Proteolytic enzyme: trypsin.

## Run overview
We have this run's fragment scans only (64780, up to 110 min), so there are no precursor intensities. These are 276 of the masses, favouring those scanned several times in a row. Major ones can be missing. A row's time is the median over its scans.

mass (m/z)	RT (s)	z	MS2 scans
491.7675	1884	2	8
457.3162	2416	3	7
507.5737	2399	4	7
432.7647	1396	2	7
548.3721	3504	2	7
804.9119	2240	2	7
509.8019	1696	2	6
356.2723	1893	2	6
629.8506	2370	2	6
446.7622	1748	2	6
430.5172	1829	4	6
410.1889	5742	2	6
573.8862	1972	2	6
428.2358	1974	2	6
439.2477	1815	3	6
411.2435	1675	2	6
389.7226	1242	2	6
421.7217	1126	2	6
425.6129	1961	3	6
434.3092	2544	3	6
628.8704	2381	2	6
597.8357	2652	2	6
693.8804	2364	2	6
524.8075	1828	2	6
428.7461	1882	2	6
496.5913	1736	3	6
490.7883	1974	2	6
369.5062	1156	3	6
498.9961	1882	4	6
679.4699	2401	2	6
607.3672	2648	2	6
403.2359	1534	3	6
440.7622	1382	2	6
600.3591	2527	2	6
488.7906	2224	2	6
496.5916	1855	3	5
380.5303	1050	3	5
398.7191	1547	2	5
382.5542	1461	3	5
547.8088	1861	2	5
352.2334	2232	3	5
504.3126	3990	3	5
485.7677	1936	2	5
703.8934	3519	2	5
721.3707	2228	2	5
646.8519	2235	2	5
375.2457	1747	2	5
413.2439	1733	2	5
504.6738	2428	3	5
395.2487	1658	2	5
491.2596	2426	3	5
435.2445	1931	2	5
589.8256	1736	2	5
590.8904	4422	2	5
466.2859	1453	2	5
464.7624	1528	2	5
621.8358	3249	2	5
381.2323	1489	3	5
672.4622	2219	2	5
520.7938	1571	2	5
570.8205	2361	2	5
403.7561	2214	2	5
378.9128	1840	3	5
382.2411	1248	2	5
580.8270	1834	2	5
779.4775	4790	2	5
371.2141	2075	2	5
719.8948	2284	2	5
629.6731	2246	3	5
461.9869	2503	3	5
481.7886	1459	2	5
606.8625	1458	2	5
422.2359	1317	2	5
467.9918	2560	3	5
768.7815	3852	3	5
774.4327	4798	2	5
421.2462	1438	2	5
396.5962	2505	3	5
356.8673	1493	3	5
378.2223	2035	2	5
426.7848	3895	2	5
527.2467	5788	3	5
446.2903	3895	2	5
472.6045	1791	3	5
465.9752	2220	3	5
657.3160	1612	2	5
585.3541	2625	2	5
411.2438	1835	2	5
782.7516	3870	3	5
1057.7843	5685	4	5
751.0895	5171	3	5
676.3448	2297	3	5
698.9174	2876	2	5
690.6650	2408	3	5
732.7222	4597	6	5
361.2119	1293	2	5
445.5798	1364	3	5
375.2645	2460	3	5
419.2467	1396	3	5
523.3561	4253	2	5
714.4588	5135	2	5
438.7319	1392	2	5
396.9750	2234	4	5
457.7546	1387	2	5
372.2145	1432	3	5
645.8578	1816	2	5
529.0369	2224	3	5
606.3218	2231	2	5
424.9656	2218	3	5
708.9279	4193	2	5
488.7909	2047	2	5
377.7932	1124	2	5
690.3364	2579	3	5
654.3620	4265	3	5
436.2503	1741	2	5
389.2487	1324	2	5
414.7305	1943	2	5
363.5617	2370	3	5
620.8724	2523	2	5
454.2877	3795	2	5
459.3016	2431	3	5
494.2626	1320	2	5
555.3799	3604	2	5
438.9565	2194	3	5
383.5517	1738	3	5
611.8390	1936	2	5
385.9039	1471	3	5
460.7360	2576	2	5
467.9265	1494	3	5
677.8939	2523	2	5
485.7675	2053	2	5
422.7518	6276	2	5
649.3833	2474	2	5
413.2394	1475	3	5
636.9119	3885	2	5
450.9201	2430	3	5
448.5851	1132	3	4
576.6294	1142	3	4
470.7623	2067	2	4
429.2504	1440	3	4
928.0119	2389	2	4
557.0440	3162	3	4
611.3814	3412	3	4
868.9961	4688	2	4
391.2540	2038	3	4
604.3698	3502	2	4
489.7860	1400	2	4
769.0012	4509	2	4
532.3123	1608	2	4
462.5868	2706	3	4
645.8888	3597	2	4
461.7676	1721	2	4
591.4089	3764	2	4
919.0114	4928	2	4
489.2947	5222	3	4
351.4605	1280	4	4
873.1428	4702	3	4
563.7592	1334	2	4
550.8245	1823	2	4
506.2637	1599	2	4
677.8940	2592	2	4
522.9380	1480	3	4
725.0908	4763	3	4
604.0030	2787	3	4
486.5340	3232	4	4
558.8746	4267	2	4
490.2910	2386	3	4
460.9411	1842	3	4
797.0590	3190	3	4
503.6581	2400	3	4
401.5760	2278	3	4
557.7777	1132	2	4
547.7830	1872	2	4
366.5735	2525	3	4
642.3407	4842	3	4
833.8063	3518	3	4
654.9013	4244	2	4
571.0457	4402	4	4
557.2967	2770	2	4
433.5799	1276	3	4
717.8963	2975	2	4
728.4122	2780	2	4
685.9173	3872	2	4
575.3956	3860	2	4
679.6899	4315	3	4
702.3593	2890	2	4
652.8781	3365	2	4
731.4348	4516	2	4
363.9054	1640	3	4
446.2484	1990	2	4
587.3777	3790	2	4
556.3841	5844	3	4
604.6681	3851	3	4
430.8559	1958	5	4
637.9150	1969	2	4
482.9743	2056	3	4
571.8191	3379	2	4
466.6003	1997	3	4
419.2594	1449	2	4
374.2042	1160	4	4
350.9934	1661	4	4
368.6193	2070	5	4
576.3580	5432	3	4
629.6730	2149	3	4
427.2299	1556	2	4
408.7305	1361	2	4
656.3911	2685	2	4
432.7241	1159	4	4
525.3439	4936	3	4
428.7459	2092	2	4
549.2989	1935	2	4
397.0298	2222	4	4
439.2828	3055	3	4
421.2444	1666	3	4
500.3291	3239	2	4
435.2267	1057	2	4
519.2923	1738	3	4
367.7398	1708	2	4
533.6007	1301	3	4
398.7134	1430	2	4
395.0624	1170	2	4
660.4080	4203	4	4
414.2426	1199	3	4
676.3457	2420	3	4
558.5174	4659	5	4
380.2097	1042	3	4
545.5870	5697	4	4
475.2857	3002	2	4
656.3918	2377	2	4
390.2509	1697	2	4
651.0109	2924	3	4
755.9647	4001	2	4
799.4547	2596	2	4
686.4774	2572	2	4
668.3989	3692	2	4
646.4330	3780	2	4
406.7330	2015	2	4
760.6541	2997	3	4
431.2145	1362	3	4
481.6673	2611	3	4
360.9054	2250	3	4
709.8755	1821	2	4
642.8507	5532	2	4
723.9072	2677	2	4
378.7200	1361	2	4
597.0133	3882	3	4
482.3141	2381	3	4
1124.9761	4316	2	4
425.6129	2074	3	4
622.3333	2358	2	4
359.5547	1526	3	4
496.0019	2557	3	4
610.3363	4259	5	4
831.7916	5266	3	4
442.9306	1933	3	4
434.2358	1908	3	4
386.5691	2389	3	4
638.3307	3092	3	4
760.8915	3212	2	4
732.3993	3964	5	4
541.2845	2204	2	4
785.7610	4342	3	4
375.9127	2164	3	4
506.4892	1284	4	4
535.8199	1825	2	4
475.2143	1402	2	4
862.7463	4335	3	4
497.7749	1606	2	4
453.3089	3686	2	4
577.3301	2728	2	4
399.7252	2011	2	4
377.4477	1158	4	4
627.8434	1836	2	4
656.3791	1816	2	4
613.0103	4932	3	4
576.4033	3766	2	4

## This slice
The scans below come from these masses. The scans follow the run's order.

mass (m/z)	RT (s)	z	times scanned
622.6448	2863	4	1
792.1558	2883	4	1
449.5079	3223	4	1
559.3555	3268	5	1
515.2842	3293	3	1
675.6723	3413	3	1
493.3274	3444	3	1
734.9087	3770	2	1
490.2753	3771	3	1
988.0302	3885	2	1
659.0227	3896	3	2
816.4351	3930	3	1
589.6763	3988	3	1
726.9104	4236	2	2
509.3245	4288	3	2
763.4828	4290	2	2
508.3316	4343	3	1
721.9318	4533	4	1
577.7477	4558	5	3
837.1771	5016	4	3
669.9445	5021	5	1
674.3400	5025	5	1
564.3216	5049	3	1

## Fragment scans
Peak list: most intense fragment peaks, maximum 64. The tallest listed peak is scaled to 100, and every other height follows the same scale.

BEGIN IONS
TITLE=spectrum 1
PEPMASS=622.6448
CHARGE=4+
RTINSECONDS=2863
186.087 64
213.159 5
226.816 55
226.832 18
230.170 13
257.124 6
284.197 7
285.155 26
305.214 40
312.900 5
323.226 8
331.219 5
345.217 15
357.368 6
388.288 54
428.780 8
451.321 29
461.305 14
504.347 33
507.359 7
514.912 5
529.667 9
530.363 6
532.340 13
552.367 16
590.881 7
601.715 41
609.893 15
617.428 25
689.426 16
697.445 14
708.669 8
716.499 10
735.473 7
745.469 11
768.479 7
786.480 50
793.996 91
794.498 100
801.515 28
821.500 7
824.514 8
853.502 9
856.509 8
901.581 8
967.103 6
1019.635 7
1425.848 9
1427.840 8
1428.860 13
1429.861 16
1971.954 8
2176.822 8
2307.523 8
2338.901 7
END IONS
Assignments:
* 451.321 = y1
* 552.367 = y2
* 689.426 = y3
* 345.217 = y3(2+)
* 786.480 = y4
* 609.893 = y5(2+)
* 745.469 = y8(2+)
* 793.996 = y9(2+)
* 529.667 = y9(3+)
* 697.445 = y11(3+)
* 186.087 = b2
* 285.155 = b3
* 901.581 = b6
* 284.197 = internal VLA
* 617.428 = internal LAK[TMTpro]
* 716.499 = internal VLAK[TMTpro]
* 801.515 = internal PGTIK[TMTpro]
* 305.214 = cleaved tag
* 794.498 = y9(2+) 13C
Candidate sequences: {"GQVLAK[TMTpro]PGTIK[TMTpro]PHTK[TMTpro]": 0.99}

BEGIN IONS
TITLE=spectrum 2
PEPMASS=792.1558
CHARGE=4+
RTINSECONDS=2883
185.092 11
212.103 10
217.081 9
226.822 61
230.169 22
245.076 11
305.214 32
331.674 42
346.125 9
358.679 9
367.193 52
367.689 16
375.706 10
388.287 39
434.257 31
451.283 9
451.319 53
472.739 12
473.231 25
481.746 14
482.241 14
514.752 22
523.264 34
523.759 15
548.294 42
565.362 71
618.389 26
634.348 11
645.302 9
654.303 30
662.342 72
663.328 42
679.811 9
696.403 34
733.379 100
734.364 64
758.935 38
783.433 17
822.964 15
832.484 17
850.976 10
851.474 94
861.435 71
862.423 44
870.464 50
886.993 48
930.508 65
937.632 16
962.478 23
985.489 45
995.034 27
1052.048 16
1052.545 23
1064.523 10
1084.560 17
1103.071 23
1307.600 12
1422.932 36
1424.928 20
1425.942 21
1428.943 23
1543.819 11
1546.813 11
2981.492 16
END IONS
Assignments:
* 451.319 = y1
* 565.362 = y2
* 696.403 = y3
* 783.433 = y4
* 870.464 = y5
* 985.489 = y6
* 1084.560 = y7
* 758.935 = y8(2+)
* 822.964 = y9(2+)
* 851.474 = y10(2+)
* 886.993 = y11(2+)
* 930.508 = y12(2+)
* 995.034 = y13(2+)
* 1052.048 = y14(2+)
* 434.257 = b1
* 548.294 = b2
* 662.342 = b3
* 733.379 = b4
* 861.435 = b5
* 962.478 = b6
* 634.348 = a3
* 217.081 = internal ES
* 618.389 = internal GQK[TMTpro]
* 305.214 = cleaved tag
* 1052.545 = y14(2+) 13C
Candidate sequences: {"[TMTpro]-ENNAQTTNESAGQK[TMTpro]VDSSMNK[TMTpro]": 0.90}

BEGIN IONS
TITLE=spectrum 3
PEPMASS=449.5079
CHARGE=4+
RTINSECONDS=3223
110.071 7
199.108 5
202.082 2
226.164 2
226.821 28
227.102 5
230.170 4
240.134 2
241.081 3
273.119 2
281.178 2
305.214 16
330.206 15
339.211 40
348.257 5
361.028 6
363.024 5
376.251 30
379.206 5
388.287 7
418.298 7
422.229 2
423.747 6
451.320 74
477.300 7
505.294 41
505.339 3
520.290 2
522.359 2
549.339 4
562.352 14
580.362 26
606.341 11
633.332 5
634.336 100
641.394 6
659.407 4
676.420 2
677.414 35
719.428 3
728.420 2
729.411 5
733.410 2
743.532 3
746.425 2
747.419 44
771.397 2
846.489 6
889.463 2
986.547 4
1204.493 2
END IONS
Assignments:
* 451.320 = y1
* 226.164 = y1(2+)
* 580.362 = y2
* 677.414 = y3
* 339.211 = y3(2+)
* 376.251 = b1
* 505.294 = b2
* 634.336 = b3
* 747.419 = b4
* 846.489 = b5
* 562.352 = y2-H2O
* 659.407 = y3-H2O
* 330.206 = y3-H2O(2+)
* 729.411 = b4-H2O
* 986.547 = b7-H2O
* 348.257 = a1
* 477.300 = a2
* 606.341 = a3
* 719.428 = a4
* 199.108 = internal PE-CO
* 202.082 = internal SN
* 227.102 = internal PE
* 273.119 = internal ASN
* 305.214 = cleaved tag
Candidate sequences: {"[TMTpro]-AEEIVASNPEK[TMTpro]": 0.99}

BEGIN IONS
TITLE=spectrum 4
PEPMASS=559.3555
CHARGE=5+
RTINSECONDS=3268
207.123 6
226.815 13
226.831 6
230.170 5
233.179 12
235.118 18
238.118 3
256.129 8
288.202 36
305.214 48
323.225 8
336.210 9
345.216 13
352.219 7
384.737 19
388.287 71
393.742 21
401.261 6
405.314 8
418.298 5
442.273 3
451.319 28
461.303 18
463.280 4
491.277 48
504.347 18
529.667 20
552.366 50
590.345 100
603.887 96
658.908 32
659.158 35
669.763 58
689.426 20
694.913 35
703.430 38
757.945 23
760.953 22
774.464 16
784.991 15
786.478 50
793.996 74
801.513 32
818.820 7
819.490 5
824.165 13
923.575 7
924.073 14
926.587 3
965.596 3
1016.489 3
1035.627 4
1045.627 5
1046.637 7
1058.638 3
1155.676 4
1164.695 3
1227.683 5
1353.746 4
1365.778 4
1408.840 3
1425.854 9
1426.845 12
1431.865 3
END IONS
Against scan 1, the neutral mass is about 305.19 Da heavier. Shared peaks include scan 1's y1, y2, y3, y3(2+), y4, y9(2+) and y9(3+). Shifted by that mass: scan 1's b2 to 491.277, b3 to 590.345.
Assignments:
* 451.319 = y1
* 552.366 = y2
* 689.426 = y3
* 345.216 = y3(2+)
* 786.478 = y4
* 393.742 = y4(2+)
* 793.996 = y9(2+)
* 529.667 = y9(3+)
* 461.303 = y13(5+)
* 491.277 = b2
* 590.345 = b3
* 703.430 = b4
* 774.464 = b5
* 603.887 = b6(2+)
* 669.763 = b11(3+)
* 336.210 = y3-H2O(2+)
* 384.737 = y4-H2O(2+)
* 784.991 = y9-H2O(2+)
* 463.280 = a2
* 207.123 = internal PH-CO
* 235.118 = internal PH
* 238.118 = internal PGT-H2O
* 256.129 = internal PGT
* 504.347 = internal AK[TMTpro]
* 801.513 = internal PGTIK[TMTpro]
* 305.214 = cleaved tag
Candidate sequences: {"[TMTpro]-GQ[Deamidated]VLAK[TMTpro]PGTIK[TMTpro]PHTK[TMTpro]": 0.98}

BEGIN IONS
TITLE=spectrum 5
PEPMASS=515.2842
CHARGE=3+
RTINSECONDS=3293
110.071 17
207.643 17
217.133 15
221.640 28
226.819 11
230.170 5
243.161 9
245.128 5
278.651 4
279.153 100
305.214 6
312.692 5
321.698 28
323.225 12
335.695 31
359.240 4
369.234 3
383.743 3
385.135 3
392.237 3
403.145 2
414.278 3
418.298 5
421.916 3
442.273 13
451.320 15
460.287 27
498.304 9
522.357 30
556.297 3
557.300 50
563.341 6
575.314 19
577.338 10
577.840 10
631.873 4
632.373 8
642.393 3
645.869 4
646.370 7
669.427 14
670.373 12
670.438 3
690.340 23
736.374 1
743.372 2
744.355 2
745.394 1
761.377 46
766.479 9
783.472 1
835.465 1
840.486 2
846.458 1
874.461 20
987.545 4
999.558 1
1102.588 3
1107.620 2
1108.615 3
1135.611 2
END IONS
Assignments:
* 359.240 = y3
* 460.287 = y4
* 575.314 = y5
* 690.340 = y6
* 761.377 = y7
* 874.461 = y8
* 987.545 = y9
* 442.273 = b1
* 221.640 = b1(2+)
* 557.300 = b2
* 279.153 = b2(2+)
* 335.695 = b3(2+)
* 783.472 = b4
* 392.237 = b4(2+)
* 743.372 = y7-H2O
* 744.355 = y7-NH3
* 414.278 = a1
* 642.393 = a3
* 403.145 = internal ADDT
* 110.071 = H immonium
* 305.214 = cleaved tag
Candidate sequences: {"[TMTpro]-HDLLADDTALR": 0.99}

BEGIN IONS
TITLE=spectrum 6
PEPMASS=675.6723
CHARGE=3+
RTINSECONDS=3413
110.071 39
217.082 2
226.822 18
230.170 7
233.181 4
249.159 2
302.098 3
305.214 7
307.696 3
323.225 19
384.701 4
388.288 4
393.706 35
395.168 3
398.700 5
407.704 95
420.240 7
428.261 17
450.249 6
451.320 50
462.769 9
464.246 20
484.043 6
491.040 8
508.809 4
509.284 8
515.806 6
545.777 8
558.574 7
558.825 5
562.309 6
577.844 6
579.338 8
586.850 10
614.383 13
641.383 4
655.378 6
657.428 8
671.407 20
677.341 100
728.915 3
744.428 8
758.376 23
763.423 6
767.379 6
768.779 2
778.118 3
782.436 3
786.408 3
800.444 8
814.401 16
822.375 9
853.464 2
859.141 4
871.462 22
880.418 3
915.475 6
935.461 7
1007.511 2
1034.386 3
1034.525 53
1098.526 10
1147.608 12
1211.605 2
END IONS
Assignments:
* 822.375 = y7
* 935.461 = y8
* 1098.526 = y9
* 1211.605 = y10
* 420.240 = b1
* 562.309 = b3
* 677.341 = b4
* 814.401 = b5
* 407.704 = b5(2+)
* 464.246 = b6(2+)
* 545.777 = b7(2+)
* 767.379 = b11(2+)
* 428.261 = y4-CH4SO
* 871.462 = y8-CH4SO
* 1034.525 = y9-CH4SO
* 1147.608 = y10-CH4SO
* 398.700 = b5-H2O(2+)
* 758.376 = b11-H2O(2+)
* 786.408 = a5
* 395.168 = internal AADH
* 110.071 = H immonium
* 305.214 = cleaved tag
Candidate sequences: {"[TMTpro]-DAADHIYLSQDLGM[Oxidation]R": 0.99}

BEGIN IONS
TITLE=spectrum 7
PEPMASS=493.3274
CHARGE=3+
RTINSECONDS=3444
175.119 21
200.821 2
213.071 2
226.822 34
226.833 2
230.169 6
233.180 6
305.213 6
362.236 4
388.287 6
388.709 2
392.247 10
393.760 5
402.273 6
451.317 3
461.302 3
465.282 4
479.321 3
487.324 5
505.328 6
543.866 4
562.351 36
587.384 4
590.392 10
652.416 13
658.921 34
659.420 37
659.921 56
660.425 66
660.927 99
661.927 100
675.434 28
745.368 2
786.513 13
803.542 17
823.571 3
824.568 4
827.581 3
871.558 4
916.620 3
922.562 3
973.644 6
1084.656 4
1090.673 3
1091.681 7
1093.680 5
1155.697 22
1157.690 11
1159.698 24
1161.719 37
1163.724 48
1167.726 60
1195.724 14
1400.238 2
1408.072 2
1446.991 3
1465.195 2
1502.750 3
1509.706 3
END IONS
Assignments:
* 175.119 = y1
* 803.542 = y4
* 402.273 = y4(2+)
* 916.620 = y5
* 973.644 = y6
* 487.324 = y6(2+)
* 543.866 = y7(2+)
* 392.247 = b1
* 505.328 = b2
* 562.351 = b3
* 675.434 = b4
* 871.558 = b6
* 590.392 = y2-NH3
* 786.513 = y4-NH3
* 393.760 = y4-NH3(2+)
* 305.213 = cleaved tag
Candidate sequences: {"[TMTpro]-SLGLPVK[TMTpro]R": 0.90, "[TMTpro]-SLGIPVK[TMTpro]R": 0.10}

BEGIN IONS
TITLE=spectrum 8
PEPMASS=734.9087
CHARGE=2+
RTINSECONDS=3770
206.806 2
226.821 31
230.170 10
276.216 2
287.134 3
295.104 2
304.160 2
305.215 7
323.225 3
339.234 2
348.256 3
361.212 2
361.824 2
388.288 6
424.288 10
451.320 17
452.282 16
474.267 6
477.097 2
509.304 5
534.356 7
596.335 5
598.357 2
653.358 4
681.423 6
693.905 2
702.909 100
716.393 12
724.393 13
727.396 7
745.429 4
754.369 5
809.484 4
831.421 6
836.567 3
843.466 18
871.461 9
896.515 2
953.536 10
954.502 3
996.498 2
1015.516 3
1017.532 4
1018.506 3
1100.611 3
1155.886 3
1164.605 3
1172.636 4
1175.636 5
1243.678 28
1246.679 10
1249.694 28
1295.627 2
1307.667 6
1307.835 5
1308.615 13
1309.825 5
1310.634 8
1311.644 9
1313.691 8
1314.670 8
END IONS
Assignments:
* 451.320 = y1
* 598.357 = y2
* 745.429 = y3
* 1017.532 = y7
* 452.282 = b1
* 509.304 = b2
* 596.335 = b3
* 653.358 = b4
* 724.393 = b5
* 871.461 = b6
* 1018.506 = b7
* 534.356 = y2-CH4SO
* 681.423 = y3-CH4SO
* 809.484 = y5-CH4SO
* 896.515 = y6-CH4SO
* 953.536 = y7-CH4SO
* 954.502 = b7-CH4SO
* 424.288 = a1
* 843.466 = a6
* 702.909 = p-CH4SO(2+)
* 305.215 = cleaved tag
Candidate sequences: {"[TMTpro]-FGSGAFM[Oxidation]K[TMTpro]": 0.99}

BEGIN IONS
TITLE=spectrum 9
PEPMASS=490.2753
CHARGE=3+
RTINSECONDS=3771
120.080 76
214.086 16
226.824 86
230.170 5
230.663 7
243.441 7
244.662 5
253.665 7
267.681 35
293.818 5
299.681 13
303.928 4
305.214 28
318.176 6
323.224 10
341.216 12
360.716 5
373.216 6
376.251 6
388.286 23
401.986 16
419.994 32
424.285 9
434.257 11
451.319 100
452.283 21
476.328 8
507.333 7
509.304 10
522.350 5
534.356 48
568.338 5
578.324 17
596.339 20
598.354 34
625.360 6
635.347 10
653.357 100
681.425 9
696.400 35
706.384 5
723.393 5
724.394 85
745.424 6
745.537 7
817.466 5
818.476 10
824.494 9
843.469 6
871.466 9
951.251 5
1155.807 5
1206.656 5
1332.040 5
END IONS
The same neutral mass as scan 8, in a different charge state and at about the same time. The peaks in common include that scan's b2, b3, b4, b5, b6, y1, y2 and y3.
Assignments:
* 451.319 = y1
* 598.354 = y2
* 299.681 = y2(2+)
* 745.424 = y3
* 373.216 = y3(2+)
* 452.283 = b1
* 509.304 = b2
* 596.339 = b3
* 653.357 = b4
* 724.394 = b5
* 871.466 = b6
* 534.356 = y2-CH4SO
* 267.681 = y2-CH4SO(2+)
* 681.425 = y3-CH4SO
* 341.216 = y3-CH4SO(2+)
* 578.324 = b3-H2O
* 635.347 = b4-H2O
* 706.384 = b5-H2O
* 424.285 = a1
* 568.338 = a3
* 625.360 = a4
* 696.400 = a5
* 843.469 = a6
* 120.080 = F immonium
* 305.214 = cleaved tag
Candidate sequences: {"[TMTpro]-FGSGAFM[Oxidation]K[TMTpro]": 0.99}

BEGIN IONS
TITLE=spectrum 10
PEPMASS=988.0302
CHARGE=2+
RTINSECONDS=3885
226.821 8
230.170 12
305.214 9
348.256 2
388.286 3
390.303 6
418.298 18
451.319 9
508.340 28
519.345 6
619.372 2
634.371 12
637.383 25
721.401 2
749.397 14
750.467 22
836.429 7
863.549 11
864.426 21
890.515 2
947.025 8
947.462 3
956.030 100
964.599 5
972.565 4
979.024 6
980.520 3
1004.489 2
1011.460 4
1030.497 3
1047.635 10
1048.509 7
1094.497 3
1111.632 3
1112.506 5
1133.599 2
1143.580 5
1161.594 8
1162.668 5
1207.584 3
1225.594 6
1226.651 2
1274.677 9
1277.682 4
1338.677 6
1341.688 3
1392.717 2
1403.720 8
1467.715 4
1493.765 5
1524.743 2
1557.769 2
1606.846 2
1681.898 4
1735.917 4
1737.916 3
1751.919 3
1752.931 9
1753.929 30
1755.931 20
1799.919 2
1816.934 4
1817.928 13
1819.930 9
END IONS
Assignments:
* 451.319 = y1
* 508.340 = y2
* 637.383 = y3
* 750.467 = y4
* 863.549 = y5
* 964.599 = y6
* 1111.632 = y7
* 1226.651 = y8
* 1341.688 = y9
* 1557.769 = y11
* 418.298 = b1
* 519.345 = b2
* 634.371 = b3
* 749.397 = b4
* 864.426 = b5
* 1011.460 = b6
* 1112.506 = b7
* 1225.594 = b8
* 1338.677 = b9
* 1467.715 = b10
* 1524.743 = b11
* 619.372 = y3-H2O
* 1047.635 = y7-CH4SO
* 1162.668 = y8-CH4SO
* 1277.682 = y9-CH4SO
* 1392.717 = y10-CH4SO
* 1493.765 = y11-CH4SO
* 947.462 = b6-CH4SO
* 1048.509 = b7-CH4SO
* 1094.497 = b7-H2O
* 1161.594 = b8-CH4SO
* 1207.584 = b8-H2O
* 1274.677 = b9-CH4SO
* 1403.720 = b10-CH4SO
* 390.303 = a1
* 721.401 = a4
* 836.429 = a5
* 956.030 = p-CH4SO(2+)
* 979.024 = p-H2O(2+)
* 305.214 = cleaved tag
Candidate sequences: {"[TMTpro]-LTDDDM[Oxidation]TIIEGK[TMTpro]": 0.99}

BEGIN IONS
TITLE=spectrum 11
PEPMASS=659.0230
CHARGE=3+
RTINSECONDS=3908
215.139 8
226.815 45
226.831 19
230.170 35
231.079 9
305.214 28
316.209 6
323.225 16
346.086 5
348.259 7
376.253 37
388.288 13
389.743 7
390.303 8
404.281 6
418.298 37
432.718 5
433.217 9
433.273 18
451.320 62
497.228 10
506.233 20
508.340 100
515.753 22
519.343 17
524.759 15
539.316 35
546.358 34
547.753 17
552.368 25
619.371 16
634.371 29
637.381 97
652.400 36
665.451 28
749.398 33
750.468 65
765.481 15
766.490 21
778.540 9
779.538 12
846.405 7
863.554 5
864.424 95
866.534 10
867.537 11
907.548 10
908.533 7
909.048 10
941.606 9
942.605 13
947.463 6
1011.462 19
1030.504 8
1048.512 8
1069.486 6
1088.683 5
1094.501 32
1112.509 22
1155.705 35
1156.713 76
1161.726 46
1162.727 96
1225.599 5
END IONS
Same neutral mass as scan 10, in a different charge state and at about the same time. Recurring here: scan 10's b6, b7, b8, y1, y2, y3, y4 and y5.
Assignments:
* 451.320 = y1
* 508.340 = y2
* 637.381 = y3
* 750.468 = y4
* 863.554 = y5
* 418.298 = b1
* 519.343 = b2
* 634.371 = b3
* 749.398 = b4
* 864.424 = b5
* 1011.462 = b6
* 1112.509 = b7
* 1225.599 = b8
* 619.371 = y3-H2O
* 947.463 = b6-CH4SO
* 1048.512 = b7-CH4SO
* 1094.501 = b7-H2O
* 390.303 = a1
* 215.139 = internal TI
* 346.086 = internal DDD
* 305.214 = cleaved tag
Candidate sequences: {"[TMTpro]-LTDDDM[Oxidation]TIIEGK[TMTpro]": 0.99}

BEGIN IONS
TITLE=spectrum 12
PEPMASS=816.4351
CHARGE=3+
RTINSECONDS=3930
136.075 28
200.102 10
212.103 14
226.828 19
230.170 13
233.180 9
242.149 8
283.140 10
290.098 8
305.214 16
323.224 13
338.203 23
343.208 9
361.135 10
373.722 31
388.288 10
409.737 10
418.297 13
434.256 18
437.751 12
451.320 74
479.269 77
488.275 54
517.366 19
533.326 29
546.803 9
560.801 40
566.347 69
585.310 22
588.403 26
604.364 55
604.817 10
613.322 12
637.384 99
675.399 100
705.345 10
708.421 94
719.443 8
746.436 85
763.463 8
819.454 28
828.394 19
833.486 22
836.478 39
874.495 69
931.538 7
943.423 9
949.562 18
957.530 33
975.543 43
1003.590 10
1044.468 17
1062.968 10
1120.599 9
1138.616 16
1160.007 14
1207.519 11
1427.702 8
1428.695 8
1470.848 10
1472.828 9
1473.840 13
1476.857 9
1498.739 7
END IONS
Assignments:
* 451.320 = y1
* 566.347 = y2
* 637.384 = y3
* 708.421 = y4
* 836.478 = y5
* 949.562 = y6
* 434.256 = b1
* 533.326 = b2
* 604.364 = b3
* 675.399 = b4
* 746.436 = b5
* 874.495 = b6
* 975.543 = b7
* 1138.616 = b8
* 1427.702 = b11
* 1498.739 = b12
* 819.454 = y5-NH3
* 409.737 = y5-H2O(2+)
* 957.530 = b7-H2O
* 1120.599 = b8-H2O
* 200.102 = internal AQ
* 242.149 = internal LQ
* 290.098 = internal SSD
* 361.135 = internal SSDA
* 136.075 = Y immonium
* 305.214 = cleaved tag
* 1428.695 = b11 13C
Candidate sequences: {"[TMTpro]-EVAAAQTYSSDALQAADK[TMTpro]": 0.99}

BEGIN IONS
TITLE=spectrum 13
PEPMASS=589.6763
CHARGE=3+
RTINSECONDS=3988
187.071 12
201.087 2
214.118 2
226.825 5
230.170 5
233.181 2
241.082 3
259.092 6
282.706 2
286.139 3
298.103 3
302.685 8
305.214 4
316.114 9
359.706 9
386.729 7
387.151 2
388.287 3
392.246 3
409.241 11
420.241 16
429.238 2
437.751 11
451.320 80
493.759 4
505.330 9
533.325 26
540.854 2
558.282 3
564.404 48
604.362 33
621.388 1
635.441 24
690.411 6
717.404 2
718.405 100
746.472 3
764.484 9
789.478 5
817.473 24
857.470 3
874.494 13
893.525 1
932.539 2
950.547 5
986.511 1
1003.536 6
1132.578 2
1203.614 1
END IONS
Assignments:
* 451.320 = y1
* 564.404 = y2
* 282.706 = y2(2+)
* 635.441 = y3
* 764.484 = y4
* 893.525 = y5
* 950.547 = y6
* 420.241 = b1
* 533.325 = b2
* 604.362 = b3
* 718.405 = b4
* 817.473 = b5
* 874.494 = b6
* 1003.536 = b7
* 1132.578 = b8
* 1203.614 = b9
* 746.472 = y4-H2O
* 932.539 = y6-H2O
* 857.470 = b6-NH3
* 986.511 = b7-NH3
* 392.246 = a1
* 505.330 = a2
* 690.411 = a4
* 789.478 = a5
* 187.071 = internal GE
* 201.087 = internal EA
* 214.118 = internal NV
* 241.082 = internal EE-H2O
* 259.092 = internal EE
* 286.139 = internal VGE
* 298.103 = internal GEE-H2O
* 316.114 = internal GEE
* 387.151 = internal GEEA
* 305.214 = cleaved tag
Candidate sequences: {"[TMTpro]-DIANVGEEALK[TMTpro]": 0.99}

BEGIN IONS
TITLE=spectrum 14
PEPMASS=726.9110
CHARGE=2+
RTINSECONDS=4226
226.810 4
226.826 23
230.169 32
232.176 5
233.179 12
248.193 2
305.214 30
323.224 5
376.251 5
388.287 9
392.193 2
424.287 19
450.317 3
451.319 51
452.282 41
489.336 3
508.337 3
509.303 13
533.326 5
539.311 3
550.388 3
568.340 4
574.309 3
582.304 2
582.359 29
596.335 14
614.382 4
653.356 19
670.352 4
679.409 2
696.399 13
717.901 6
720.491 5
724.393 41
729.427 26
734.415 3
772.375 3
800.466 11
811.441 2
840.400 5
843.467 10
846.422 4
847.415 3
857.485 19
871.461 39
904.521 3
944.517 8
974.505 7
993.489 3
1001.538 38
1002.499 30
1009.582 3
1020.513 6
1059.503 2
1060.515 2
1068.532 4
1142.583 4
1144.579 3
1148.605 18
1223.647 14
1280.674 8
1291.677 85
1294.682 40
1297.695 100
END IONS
Against scan 8, the neutral mass is about 16.00 Da lighter. Shared peaks include scan 8's b1, b2, b3, b4, b5, b6 and y1. Shifted by that mass: scan 8's b7 to 1002.499, y2 to 582.359, y3 to 729.427, y7 to 1001.538.
Assignments:
* 451.319 = y1
* 582.359 = y2
* 729.427 = y3
* 800.466 = y4
* 857.485 = y5
* 944.517 = y6
* 1001.538 = y7
* 452.282 = b1
* 509.303 = b2
* 596.335 = b3
* 653.356 = b4
* 724.393 = b5
* 871.461 = b6
* 1002.499 = b7
* 424.287 = a1
* 568.340 = a3
* 696.399 = a5
* 843.467 = a6
* 974.505 = a7
* 717.901 = p-H2O(2+)
* 305.214 = cleaved tag
Candidate sequences: {"[TMTpro]-FGSGAFMK[TMTpro]": 0.99}

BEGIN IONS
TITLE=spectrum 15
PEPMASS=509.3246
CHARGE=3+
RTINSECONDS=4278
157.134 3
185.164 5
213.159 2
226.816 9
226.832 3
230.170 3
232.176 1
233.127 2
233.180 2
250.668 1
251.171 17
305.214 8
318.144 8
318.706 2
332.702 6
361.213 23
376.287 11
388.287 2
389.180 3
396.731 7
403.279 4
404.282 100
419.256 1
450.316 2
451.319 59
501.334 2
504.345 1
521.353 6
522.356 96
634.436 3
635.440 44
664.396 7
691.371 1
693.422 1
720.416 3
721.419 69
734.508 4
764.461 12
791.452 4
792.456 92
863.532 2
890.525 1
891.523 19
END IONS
Assignments:
* 451.319 = y1
* 522.356 = y2
* 635.440 = y3
* 734.508 = y4
* 403.279 = y5(2+)
* 404.282 = b1
* 501.334 = b2
* 664.396 = b3
* 721.419 = b4
* 792.456 = b5
* 891.523 = b6
* 504.345 = y2-H2O
* 376.287 = a1
* 693.422 = a4
* 764.461 = a5
* 863.532 = a6
* 185.164 = internal VL-CO
* 213.159 = internal VL
* 318.144 = internal PYG
* 389.180 = internal PYGA
* 305.214 = cleaved tag
Candidate sequences: {"[TMTpro]-VPYGAVLAK[TMTpro]": 0.99}

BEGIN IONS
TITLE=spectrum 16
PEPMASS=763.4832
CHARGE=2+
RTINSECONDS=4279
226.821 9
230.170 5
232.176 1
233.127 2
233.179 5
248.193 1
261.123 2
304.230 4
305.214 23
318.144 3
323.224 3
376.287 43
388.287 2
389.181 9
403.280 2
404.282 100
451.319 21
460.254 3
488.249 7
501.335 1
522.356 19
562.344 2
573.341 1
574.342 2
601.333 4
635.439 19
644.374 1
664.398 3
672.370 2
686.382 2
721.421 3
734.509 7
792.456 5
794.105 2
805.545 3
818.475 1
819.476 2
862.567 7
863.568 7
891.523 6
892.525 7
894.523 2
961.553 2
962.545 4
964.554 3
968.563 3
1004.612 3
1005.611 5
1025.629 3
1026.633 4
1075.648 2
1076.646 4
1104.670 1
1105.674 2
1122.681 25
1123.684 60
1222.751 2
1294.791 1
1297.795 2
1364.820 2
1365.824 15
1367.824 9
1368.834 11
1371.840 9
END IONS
The same neutral mass as scan 15, at another charge and at about the same time. The peaks in common include scan 15's b4, b5, b6, y1, y2, y3, y4 and y5(2+).
Assignments:
* 451.319 = y1
* 522.356 = y2
* 635.439 = y3
* 734.509 = y4
* 805.545 = y5
* 403.280 = y5(2+)
* 862.567 = y6
* 1025.629 = y7
* 1122.681 = y8
* 404.282 = b1
* 501.335 = b2
* 664.398 = b3
* 721.421 = b4
* 792.456 = b5
* 891.523 = b6
* 1004.612 = b7
* 1075.648 = b8
* 376.287 = a1
* 233.127 = internal PY-CO
* 261.123 = internal PY
* 318.144 = internal PYG
* 389.181 = internal PYGA
* 488.249 = internal PYGAV
* 601.333 = internal PYGAVL
* 305.214 = cleaved tag
* 863.568 = y6 13C
* 892.525 = b6 13C
Candidate sequences: {"[TMTpro]-VPYGAVLAK[TMTpro]": 0.99}

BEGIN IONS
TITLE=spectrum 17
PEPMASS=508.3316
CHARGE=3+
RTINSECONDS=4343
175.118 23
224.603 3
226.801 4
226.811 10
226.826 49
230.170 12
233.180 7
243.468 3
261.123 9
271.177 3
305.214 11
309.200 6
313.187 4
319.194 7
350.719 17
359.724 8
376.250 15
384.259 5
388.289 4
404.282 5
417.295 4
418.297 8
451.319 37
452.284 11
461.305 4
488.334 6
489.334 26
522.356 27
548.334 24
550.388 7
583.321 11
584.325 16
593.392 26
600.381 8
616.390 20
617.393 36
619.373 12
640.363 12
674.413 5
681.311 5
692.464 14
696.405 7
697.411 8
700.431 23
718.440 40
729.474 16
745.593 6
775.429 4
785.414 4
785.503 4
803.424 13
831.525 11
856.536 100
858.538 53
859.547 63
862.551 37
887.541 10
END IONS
Assignments:
* 451.319 = y1
* 522.356 = y2
* 593.392 = y3
* 692.464 = y4
* 376.250 = b1
* 489.334 = b2
* 617.393 = b3
* 718.440 = b4
* 831.525 = b5
* 700.431 = b4-H2O
* 305.214 = cleaved tag
Candidate sequences: {"[TMTpro]-ALQTLVAAK[TMTpro]": 0.99}

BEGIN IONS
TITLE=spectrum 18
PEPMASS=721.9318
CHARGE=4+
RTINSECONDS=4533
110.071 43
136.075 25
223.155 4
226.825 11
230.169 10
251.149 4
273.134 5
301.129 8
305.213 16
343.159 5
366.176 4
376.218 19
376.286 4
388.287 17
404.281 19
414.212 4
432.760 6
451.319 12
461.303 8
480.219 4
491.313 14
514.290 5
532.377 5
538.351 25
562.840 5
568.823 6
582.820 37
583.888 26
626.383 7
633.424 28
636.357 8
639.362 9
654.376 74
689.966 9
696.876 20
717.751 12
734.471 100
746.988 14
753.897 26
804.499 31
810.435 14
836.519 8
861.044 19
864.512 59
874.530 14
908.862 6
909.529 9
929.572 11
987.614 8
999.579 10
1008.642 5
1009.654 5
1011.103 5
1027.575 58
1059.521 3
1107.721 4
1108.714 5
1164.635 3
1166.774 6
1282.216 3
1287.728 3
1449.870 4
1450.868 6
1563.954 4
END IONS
Assignments:
* 451.319 = y1
* 538.351 = y2
* 734.471 = y4
* 1166.774 = y5
* 583.888 = y5(2+)
* 633.424 = y6(2+)
* 689.966 = y7(2+)
* 746.988 = y8(2+)
* 804.499 = y9(2+)
* 861.044 = y10(2+)
* 929.572 = y11(2+)
* 1011.103 = y12(2+)
* 404.281 = b1
* 491.313 = b2
* 654.376 = b3
* 864.512 = b5
* 1027.575 = b6
* 1164.635 = b7
* 582.820 = b7(2+)
* 639.362 = b8(2+)
* 696.876 = b9(2+)
* 753.897 = b10(2+)
* 810.435 = b11(2+)
* 717.751 = b13(3+)
* 376.286 = a1
* 626.383 = a3
* 836.519 = a5
* 999.579 = a6
* 223.155 = internal HI-CO
* 251.149 = internal HI
* 273.134 = internal YH-CO
* 301.129 = internal YH
* 343.159 = internal IDN
* 366.176 = internal HID
* 414.212 = internal IYH
* 480.219 = internal HIDN
* 532.377 = internal VK[TMTpro]
* 110.071 = H immonium
* 136.075 = Y immonium
* 305.213 = cleaved tag
Candidate sequences: {"[TMTpro]-VSYPIYHIDNIVK[TMTpro]PVSK[TMTpro]": 0.99}

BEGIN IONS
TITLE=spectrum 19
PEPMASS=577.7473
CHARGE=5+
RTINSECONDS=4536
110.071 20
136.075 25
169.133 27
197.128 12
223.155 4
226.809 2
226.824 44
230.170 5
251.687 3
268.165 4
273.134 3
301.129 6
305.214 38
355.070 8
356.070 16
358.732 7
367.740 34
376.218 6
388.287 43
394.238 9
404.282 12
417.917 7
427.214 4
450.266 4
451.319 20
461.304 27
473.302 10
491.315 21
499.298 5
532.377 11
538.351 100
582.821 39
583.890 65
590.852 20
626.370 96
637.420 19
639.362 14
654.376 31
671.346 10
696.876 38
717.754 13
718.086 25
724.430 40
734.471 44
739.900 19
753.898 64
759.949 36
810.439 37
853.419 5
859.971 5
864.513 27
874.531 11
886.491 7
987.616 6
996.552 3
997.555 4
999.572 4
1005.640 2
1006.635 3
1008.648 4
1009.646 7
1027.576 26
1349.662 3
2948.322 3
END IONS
The same neutral mass as scan 18, in a different charge state and at about the same time. Shared peaks include scan 18's b9(2+), b10(2+), b11(2+), b13(3+), y1, y2, y4 and y5(2+).
Assignments:
* 451.319 = y1
* 538.351 = y2
* 637.420 = y3
* 734.471 = y4
* 367.740 = y4(2+)
* 583.890 = y5(2+)
* 404.282 = b1
* 491.315 = b2
* 654.376 = b3
* 864.513 = b5
* 1027.576 = b6
* 582.821 = b7(2+)
* 639.362 = b8(2+)
* 696.876 = b9(2+)
* 753.898 = b10(2+)
* 810.439 = b11(2+)
* 859.971 = b12(2+)
* 717.754 = b13(3+)
* 358.732 = y4-H2O(2+)
* 473.302 = b2-H2O
* 169.133 = internal PV-CO
* 197.128 = internal PV
* 273.134 = internal YH-CO
* 301.129 = internal YH
* 532.377 = internal VK[TMTpro]
* 110.071 = H immonium
* 136.075 = Y immonium
* 305.214 = cleaved tag
* 718.086 = b13(3+) 13C
Candidate sequences: {"[TMTpro]-VSYPIYHIDNIVK[TMTpro]PVSK[TMTpro]": 0.99}

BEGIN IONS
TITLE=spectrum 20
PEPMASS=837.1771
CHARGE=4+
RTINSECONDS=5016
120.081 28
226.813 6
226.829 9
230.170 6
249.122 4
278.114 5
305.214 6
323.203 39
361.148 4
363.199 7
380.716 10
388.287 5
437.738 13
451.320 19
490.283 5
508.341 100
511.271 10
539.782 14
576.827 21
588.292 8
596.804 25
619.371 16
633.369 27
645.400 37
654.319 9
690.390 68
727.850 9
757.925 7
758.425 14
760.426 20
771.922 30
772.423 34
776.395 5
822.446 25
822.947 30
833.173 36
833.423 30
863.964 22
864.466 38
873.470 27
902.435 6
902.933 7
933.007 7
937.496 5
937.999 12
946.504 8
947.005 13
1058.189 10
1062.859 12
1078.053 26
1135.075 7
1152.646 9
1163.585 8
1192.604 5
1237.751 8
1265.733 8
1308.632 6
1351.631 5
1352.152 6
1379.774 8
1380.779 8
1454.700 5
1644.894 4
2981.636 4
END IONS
Assignments:
* 451.320 = y1
* 508.341 = y2
* 645.400 = y3
* 323.203 = y3(2+)
* 760.426 = y4
* 380.716 = y4(2+)
* 437.738 = y5(2+)
* 511.271 = y6(2+)
* 539.782 = y7(2+)
* 1192.604 = y8
* 596.804 = y8(2+)
* 654.319 = y9(2+)
* 1454.700 = y10
* 727.850 = y10(2+)
* 902.435 = y13(2+)
* 1152.646 = b8
* 576.827 = b8(2+)
* 1265.733 = b9
* 633.369 = b9(2+)
* 1379.774 = b10
* 690.390 = b10(2+)
* 771.922 = b11(2+)
* 822.446 = b12(2+)
* 946.504 = b14(2+)
* 588.292 = y8-NH3(2+)
* 863.964 = b13-H2O(2+)
* 937.496 = b14-H2O(2+)
* 249.122 = internal TF
* 278.114 = internal NY
* 120.081 = F immonium
* 305.214 = cleaved tag
* 772.423 = b11(2+) 13C
* 822.947 = b12(2+) 13C
* 864.466 = b13-H2O(2+) 13C
* 902.933 = y13(2+) 13C
* 947.005 = b14(2+) 13C
* 1380.779 = b10 13C
Candidate sequences: {"[TMTpro]-FRPYVGAGINYTTFFDNGFNDHGK[TMTpro]": 0.99}

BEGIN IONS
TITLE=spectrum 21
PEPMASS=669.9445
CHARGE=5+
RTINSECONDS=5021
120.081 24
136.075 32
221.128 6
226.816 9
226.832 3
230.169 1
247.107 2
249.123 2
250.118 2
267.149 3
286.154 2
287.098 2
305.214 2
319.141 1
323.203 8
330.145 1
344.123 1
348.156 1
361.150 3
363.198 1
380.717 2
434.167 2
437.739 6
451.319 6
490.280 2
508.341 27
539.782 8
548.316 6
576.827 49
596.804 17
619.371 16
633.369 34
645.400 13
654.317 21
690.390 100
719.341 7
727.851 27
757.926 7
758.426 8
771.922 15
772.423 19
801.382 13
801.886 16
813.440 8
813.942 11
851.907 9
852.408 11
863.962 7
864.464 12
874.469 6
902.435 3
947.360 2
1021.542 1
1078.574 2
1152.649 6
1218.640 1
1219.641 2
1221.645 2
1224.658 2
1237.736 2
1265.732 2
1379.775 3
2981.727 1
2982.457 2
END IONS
The same neutral mass as scan 20, in a different charge state and at about the same time. The peaks in common include scan 20's y3(2+), y4(2+), y5(2+), y7(2+), y8(2+), y9(2+), y10(2+) and y13(2+).
Assignments:
* 451.319 = y1
* 508.341 = y2
* 645.400 = y3
* 323.203 = y3(2+)
* 380.717 = y4(2+)
* 874.469 = y5
* 437.739 = y5(2+)
* 1021.542 = y6
* 539.782 = y7(2+)
* 596.804 = y8(2+)
* 654.317 = y9(2+)
* 727.851 = y10(2+)
* 801.382 = y11(2+)
* 851.907 = y12(2+)
* 902.435 = y13(2+)
* 548.316 = b7(2+)
* 1152.649 = b8
* 576.827 = b8(2+)
* 1265.732 = b9
* 633.369 = b9(2+)
* 1379.775 = b10
* 690.390 = b10(2+)
* 771.922 = b11(2+)
* 719.341 = y10-NH3(2+)
* 813.440 = b12-H2O(2+)
* 863.962 = b13-H2O(2+)
* 864.464 = b13-NH3(2+)
* 1237.736 = a9
* 221.128 = internal TF-CO
* 249.123 = internal TF
* 287.098 = internal DNG
* 319.141 = internal NGF
* 434.167 = internal FDNG
* 120.081 = F immonium
* 136.075 = Y immonium
* 305.214 = cleaved tag
* 772.423 = b11(2+) 13C
* 801.886 = y11(2+) 13C
* 813.942 = b12-H2O(2+) 13C
* 852.408 = y12(2+) 13C
Candidate sequences: {"[TMTpro]-FRPYVGAGINYTTFFDNGFNDHGK[TMTpro]": 0.99}

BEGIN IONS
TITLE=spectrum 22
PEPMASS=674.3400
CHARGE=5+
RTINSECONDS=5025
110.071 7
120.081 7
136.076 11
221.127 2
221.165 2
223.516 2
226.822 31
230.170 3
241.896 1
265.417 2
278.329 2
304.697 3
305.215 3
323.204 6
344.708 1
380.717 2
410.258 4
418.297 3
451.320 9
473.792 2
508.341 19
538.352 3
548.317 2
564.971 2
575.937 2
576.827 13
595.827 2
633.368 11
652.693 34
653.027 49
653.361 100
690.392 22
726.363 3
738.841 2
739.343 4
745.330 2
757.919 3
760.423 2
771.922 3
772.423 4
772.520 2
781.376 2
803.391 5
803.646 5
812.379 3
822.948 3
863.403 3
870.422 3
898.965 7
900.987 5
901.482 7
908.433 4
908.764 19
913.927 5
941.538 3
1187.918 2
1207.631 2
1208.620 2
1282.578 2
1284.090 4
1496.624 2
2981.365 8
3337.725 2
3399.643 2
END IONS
Relative to scan 21, this peptide measures about 21.98 Da heavier. Shared peaks include scan 21's b8(2+), b9(2+), b10(2+), b11(2+), y1, y2, y3(2+) and y4(2+). Moved by the same mass, divided by the ion's charge: scan 21's y10(2+) to 738.841, y11(2+) to 812.379.
Assignments:
* 451.320 = y1
* 508.341 = y2
* 323.204 = y3(2+)
* 760.423 = y4
* 380.717 = y4(2+)
* 738.841 = y10(2+)
* 812.379 = y11(2+)
* 739.343 = y16(3+)
* 304.697 = b2(2+)
* 548.317 = b7(2+)
* 576.827 = b8(2+)
* 633.368 = b9(2+)
* 690.392 = b10(2+)
* 771.922 = b11(2+)
* 344.708 = b3-NH3(2+)
* 110.071 = H immonium
* 120.081 = F immonium
* 136.076 = Y immonium
* 305.215 = cleaved tag
* 772.423 = b11(2+) 13C
Candidate sequences: {"[TMTpro]-FRPYVGAGINYTTFFDNGFNDHGK[TMTpro] with a sodium ion in place of a proton (+21.982 Da); the site is not settled": 0.90}

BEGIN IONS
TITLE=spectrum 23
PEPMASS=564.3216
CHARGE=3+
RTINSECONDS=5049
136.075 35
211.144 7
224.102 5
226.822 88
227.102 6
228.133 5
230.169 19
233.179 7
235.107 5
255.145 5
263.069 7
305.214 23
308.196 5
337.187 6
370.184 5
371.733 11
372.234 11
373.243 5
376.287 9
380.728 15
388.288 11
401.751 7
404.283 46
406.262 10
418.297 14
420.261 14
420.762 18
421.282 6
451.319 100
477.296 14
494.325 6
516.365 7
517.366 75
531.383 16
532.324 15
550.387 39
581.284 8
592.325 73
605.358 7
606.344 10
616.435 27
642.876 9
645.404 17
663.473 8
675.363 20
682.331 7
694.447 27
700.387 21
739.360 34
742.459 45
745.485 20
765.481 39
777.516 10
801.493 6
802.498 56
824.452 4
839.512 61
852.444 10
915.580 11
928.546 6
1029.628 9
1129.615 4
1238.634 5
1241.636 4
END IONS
Assignments:
* 532.324 = y4
* 645.404 = y5
* 742.459 = y6
* 371.733 = y6(2+)
* 839.512 = y7
* 420.261 = y7(2+)
* 406.262 = b1
* 477.296 = b2
* 592.325 = b3
* 739.360 = b4
* 852.444 = b5
* 255.145 = y2-NH3
* 675.363 = b4-CH4SO
* 824.452 = a5
* 308.196 = internal IPP
* 421.282 = internal IPPL
* 305.214 = cleaved tag
Candidate sequences: {"[TMTpro]-TADM[Oxidation]IPPLLFPR": 0.99}

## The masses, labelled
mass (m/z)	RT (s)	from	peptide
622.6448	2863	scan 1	GQVLAK[TMTpro]PGTIK[TMTpro]PHTK[TMTpro]
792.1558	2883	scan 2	[TMTpro]-ENNAQTTNESAGQK[TMTpro]VDSSMNK[TMTpro]
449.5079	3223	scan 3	[TMTpro]-AEEIVASNPEK[TMTpro]
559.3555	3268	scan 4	[TMTpro]-GQ[Deamidated]VLAK[TMTpro]PGTIK[TMTpro]PHTK[TMTpro]
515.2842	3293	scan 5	[TMTpro]-HDLLADDTALR
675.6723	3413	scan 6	[TMTpro]-DAADHIYLSQDLGM[Oxidation]R
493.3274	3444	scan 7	[TMTpro]-SLGLPVK[TMTpro]R
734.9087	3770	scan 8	[TMTpro]-FGSGAFM[Oxidation]K[TMTpro]
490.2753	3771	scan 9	[TMTpro]-FGSGAFM[Oxidation]K[TMTpro]
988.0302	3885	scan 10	[TMTpro]-LTDDDM[Oxidation]TIIEGK[TMTpro]
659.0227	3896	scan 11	[TMTpro]-LTDDDM[Oxidation]TIIEGK[TMTpro]
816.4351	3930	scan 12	[TMTpro]-EVAAAQTYSSDALQAADK[TMTpro]
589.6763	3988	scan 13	[TMTpro]-DIANVGEEALK[TMTpro]
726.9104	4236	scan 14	[TMTpro]-FGSGAFMK[TMTpro]
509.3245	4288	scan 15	[TMTpro]-VPYGAVLAK[TMTpro]
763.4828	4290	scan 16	[TMTpro]-VPYGAVLAK[TMTpro]
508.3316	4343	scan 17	[TMTpro]-ALQTLVAAK[TMTpro]
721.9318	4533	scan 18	[TMTpro]-VSYPIYHIDNIVK[TMTpro]PVSK[TMTpro]
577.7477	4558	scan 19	[TMTpro]-VSYPIYHIDNIVK[TMTpro]PVSK[TMTpro]
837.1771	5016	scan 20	[TMTpro]-FRPYVGAGINYTTFFDNGFNDHGK[TMTpro]
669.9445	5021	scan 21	[TMTpro]-FRPYVGAGINYTTFFDNGFNDHGK[TMTpro]
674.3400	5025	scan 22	[TMTpro]-FRPYVGAGINYTTFFDNGFNDHGK[TMTpro], carrying a sodium ion in place of a proton (+21.982 Da) at an undetermined site
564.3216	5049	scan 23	[TMTpro]-TADM[Oxidation]IPPLLFPR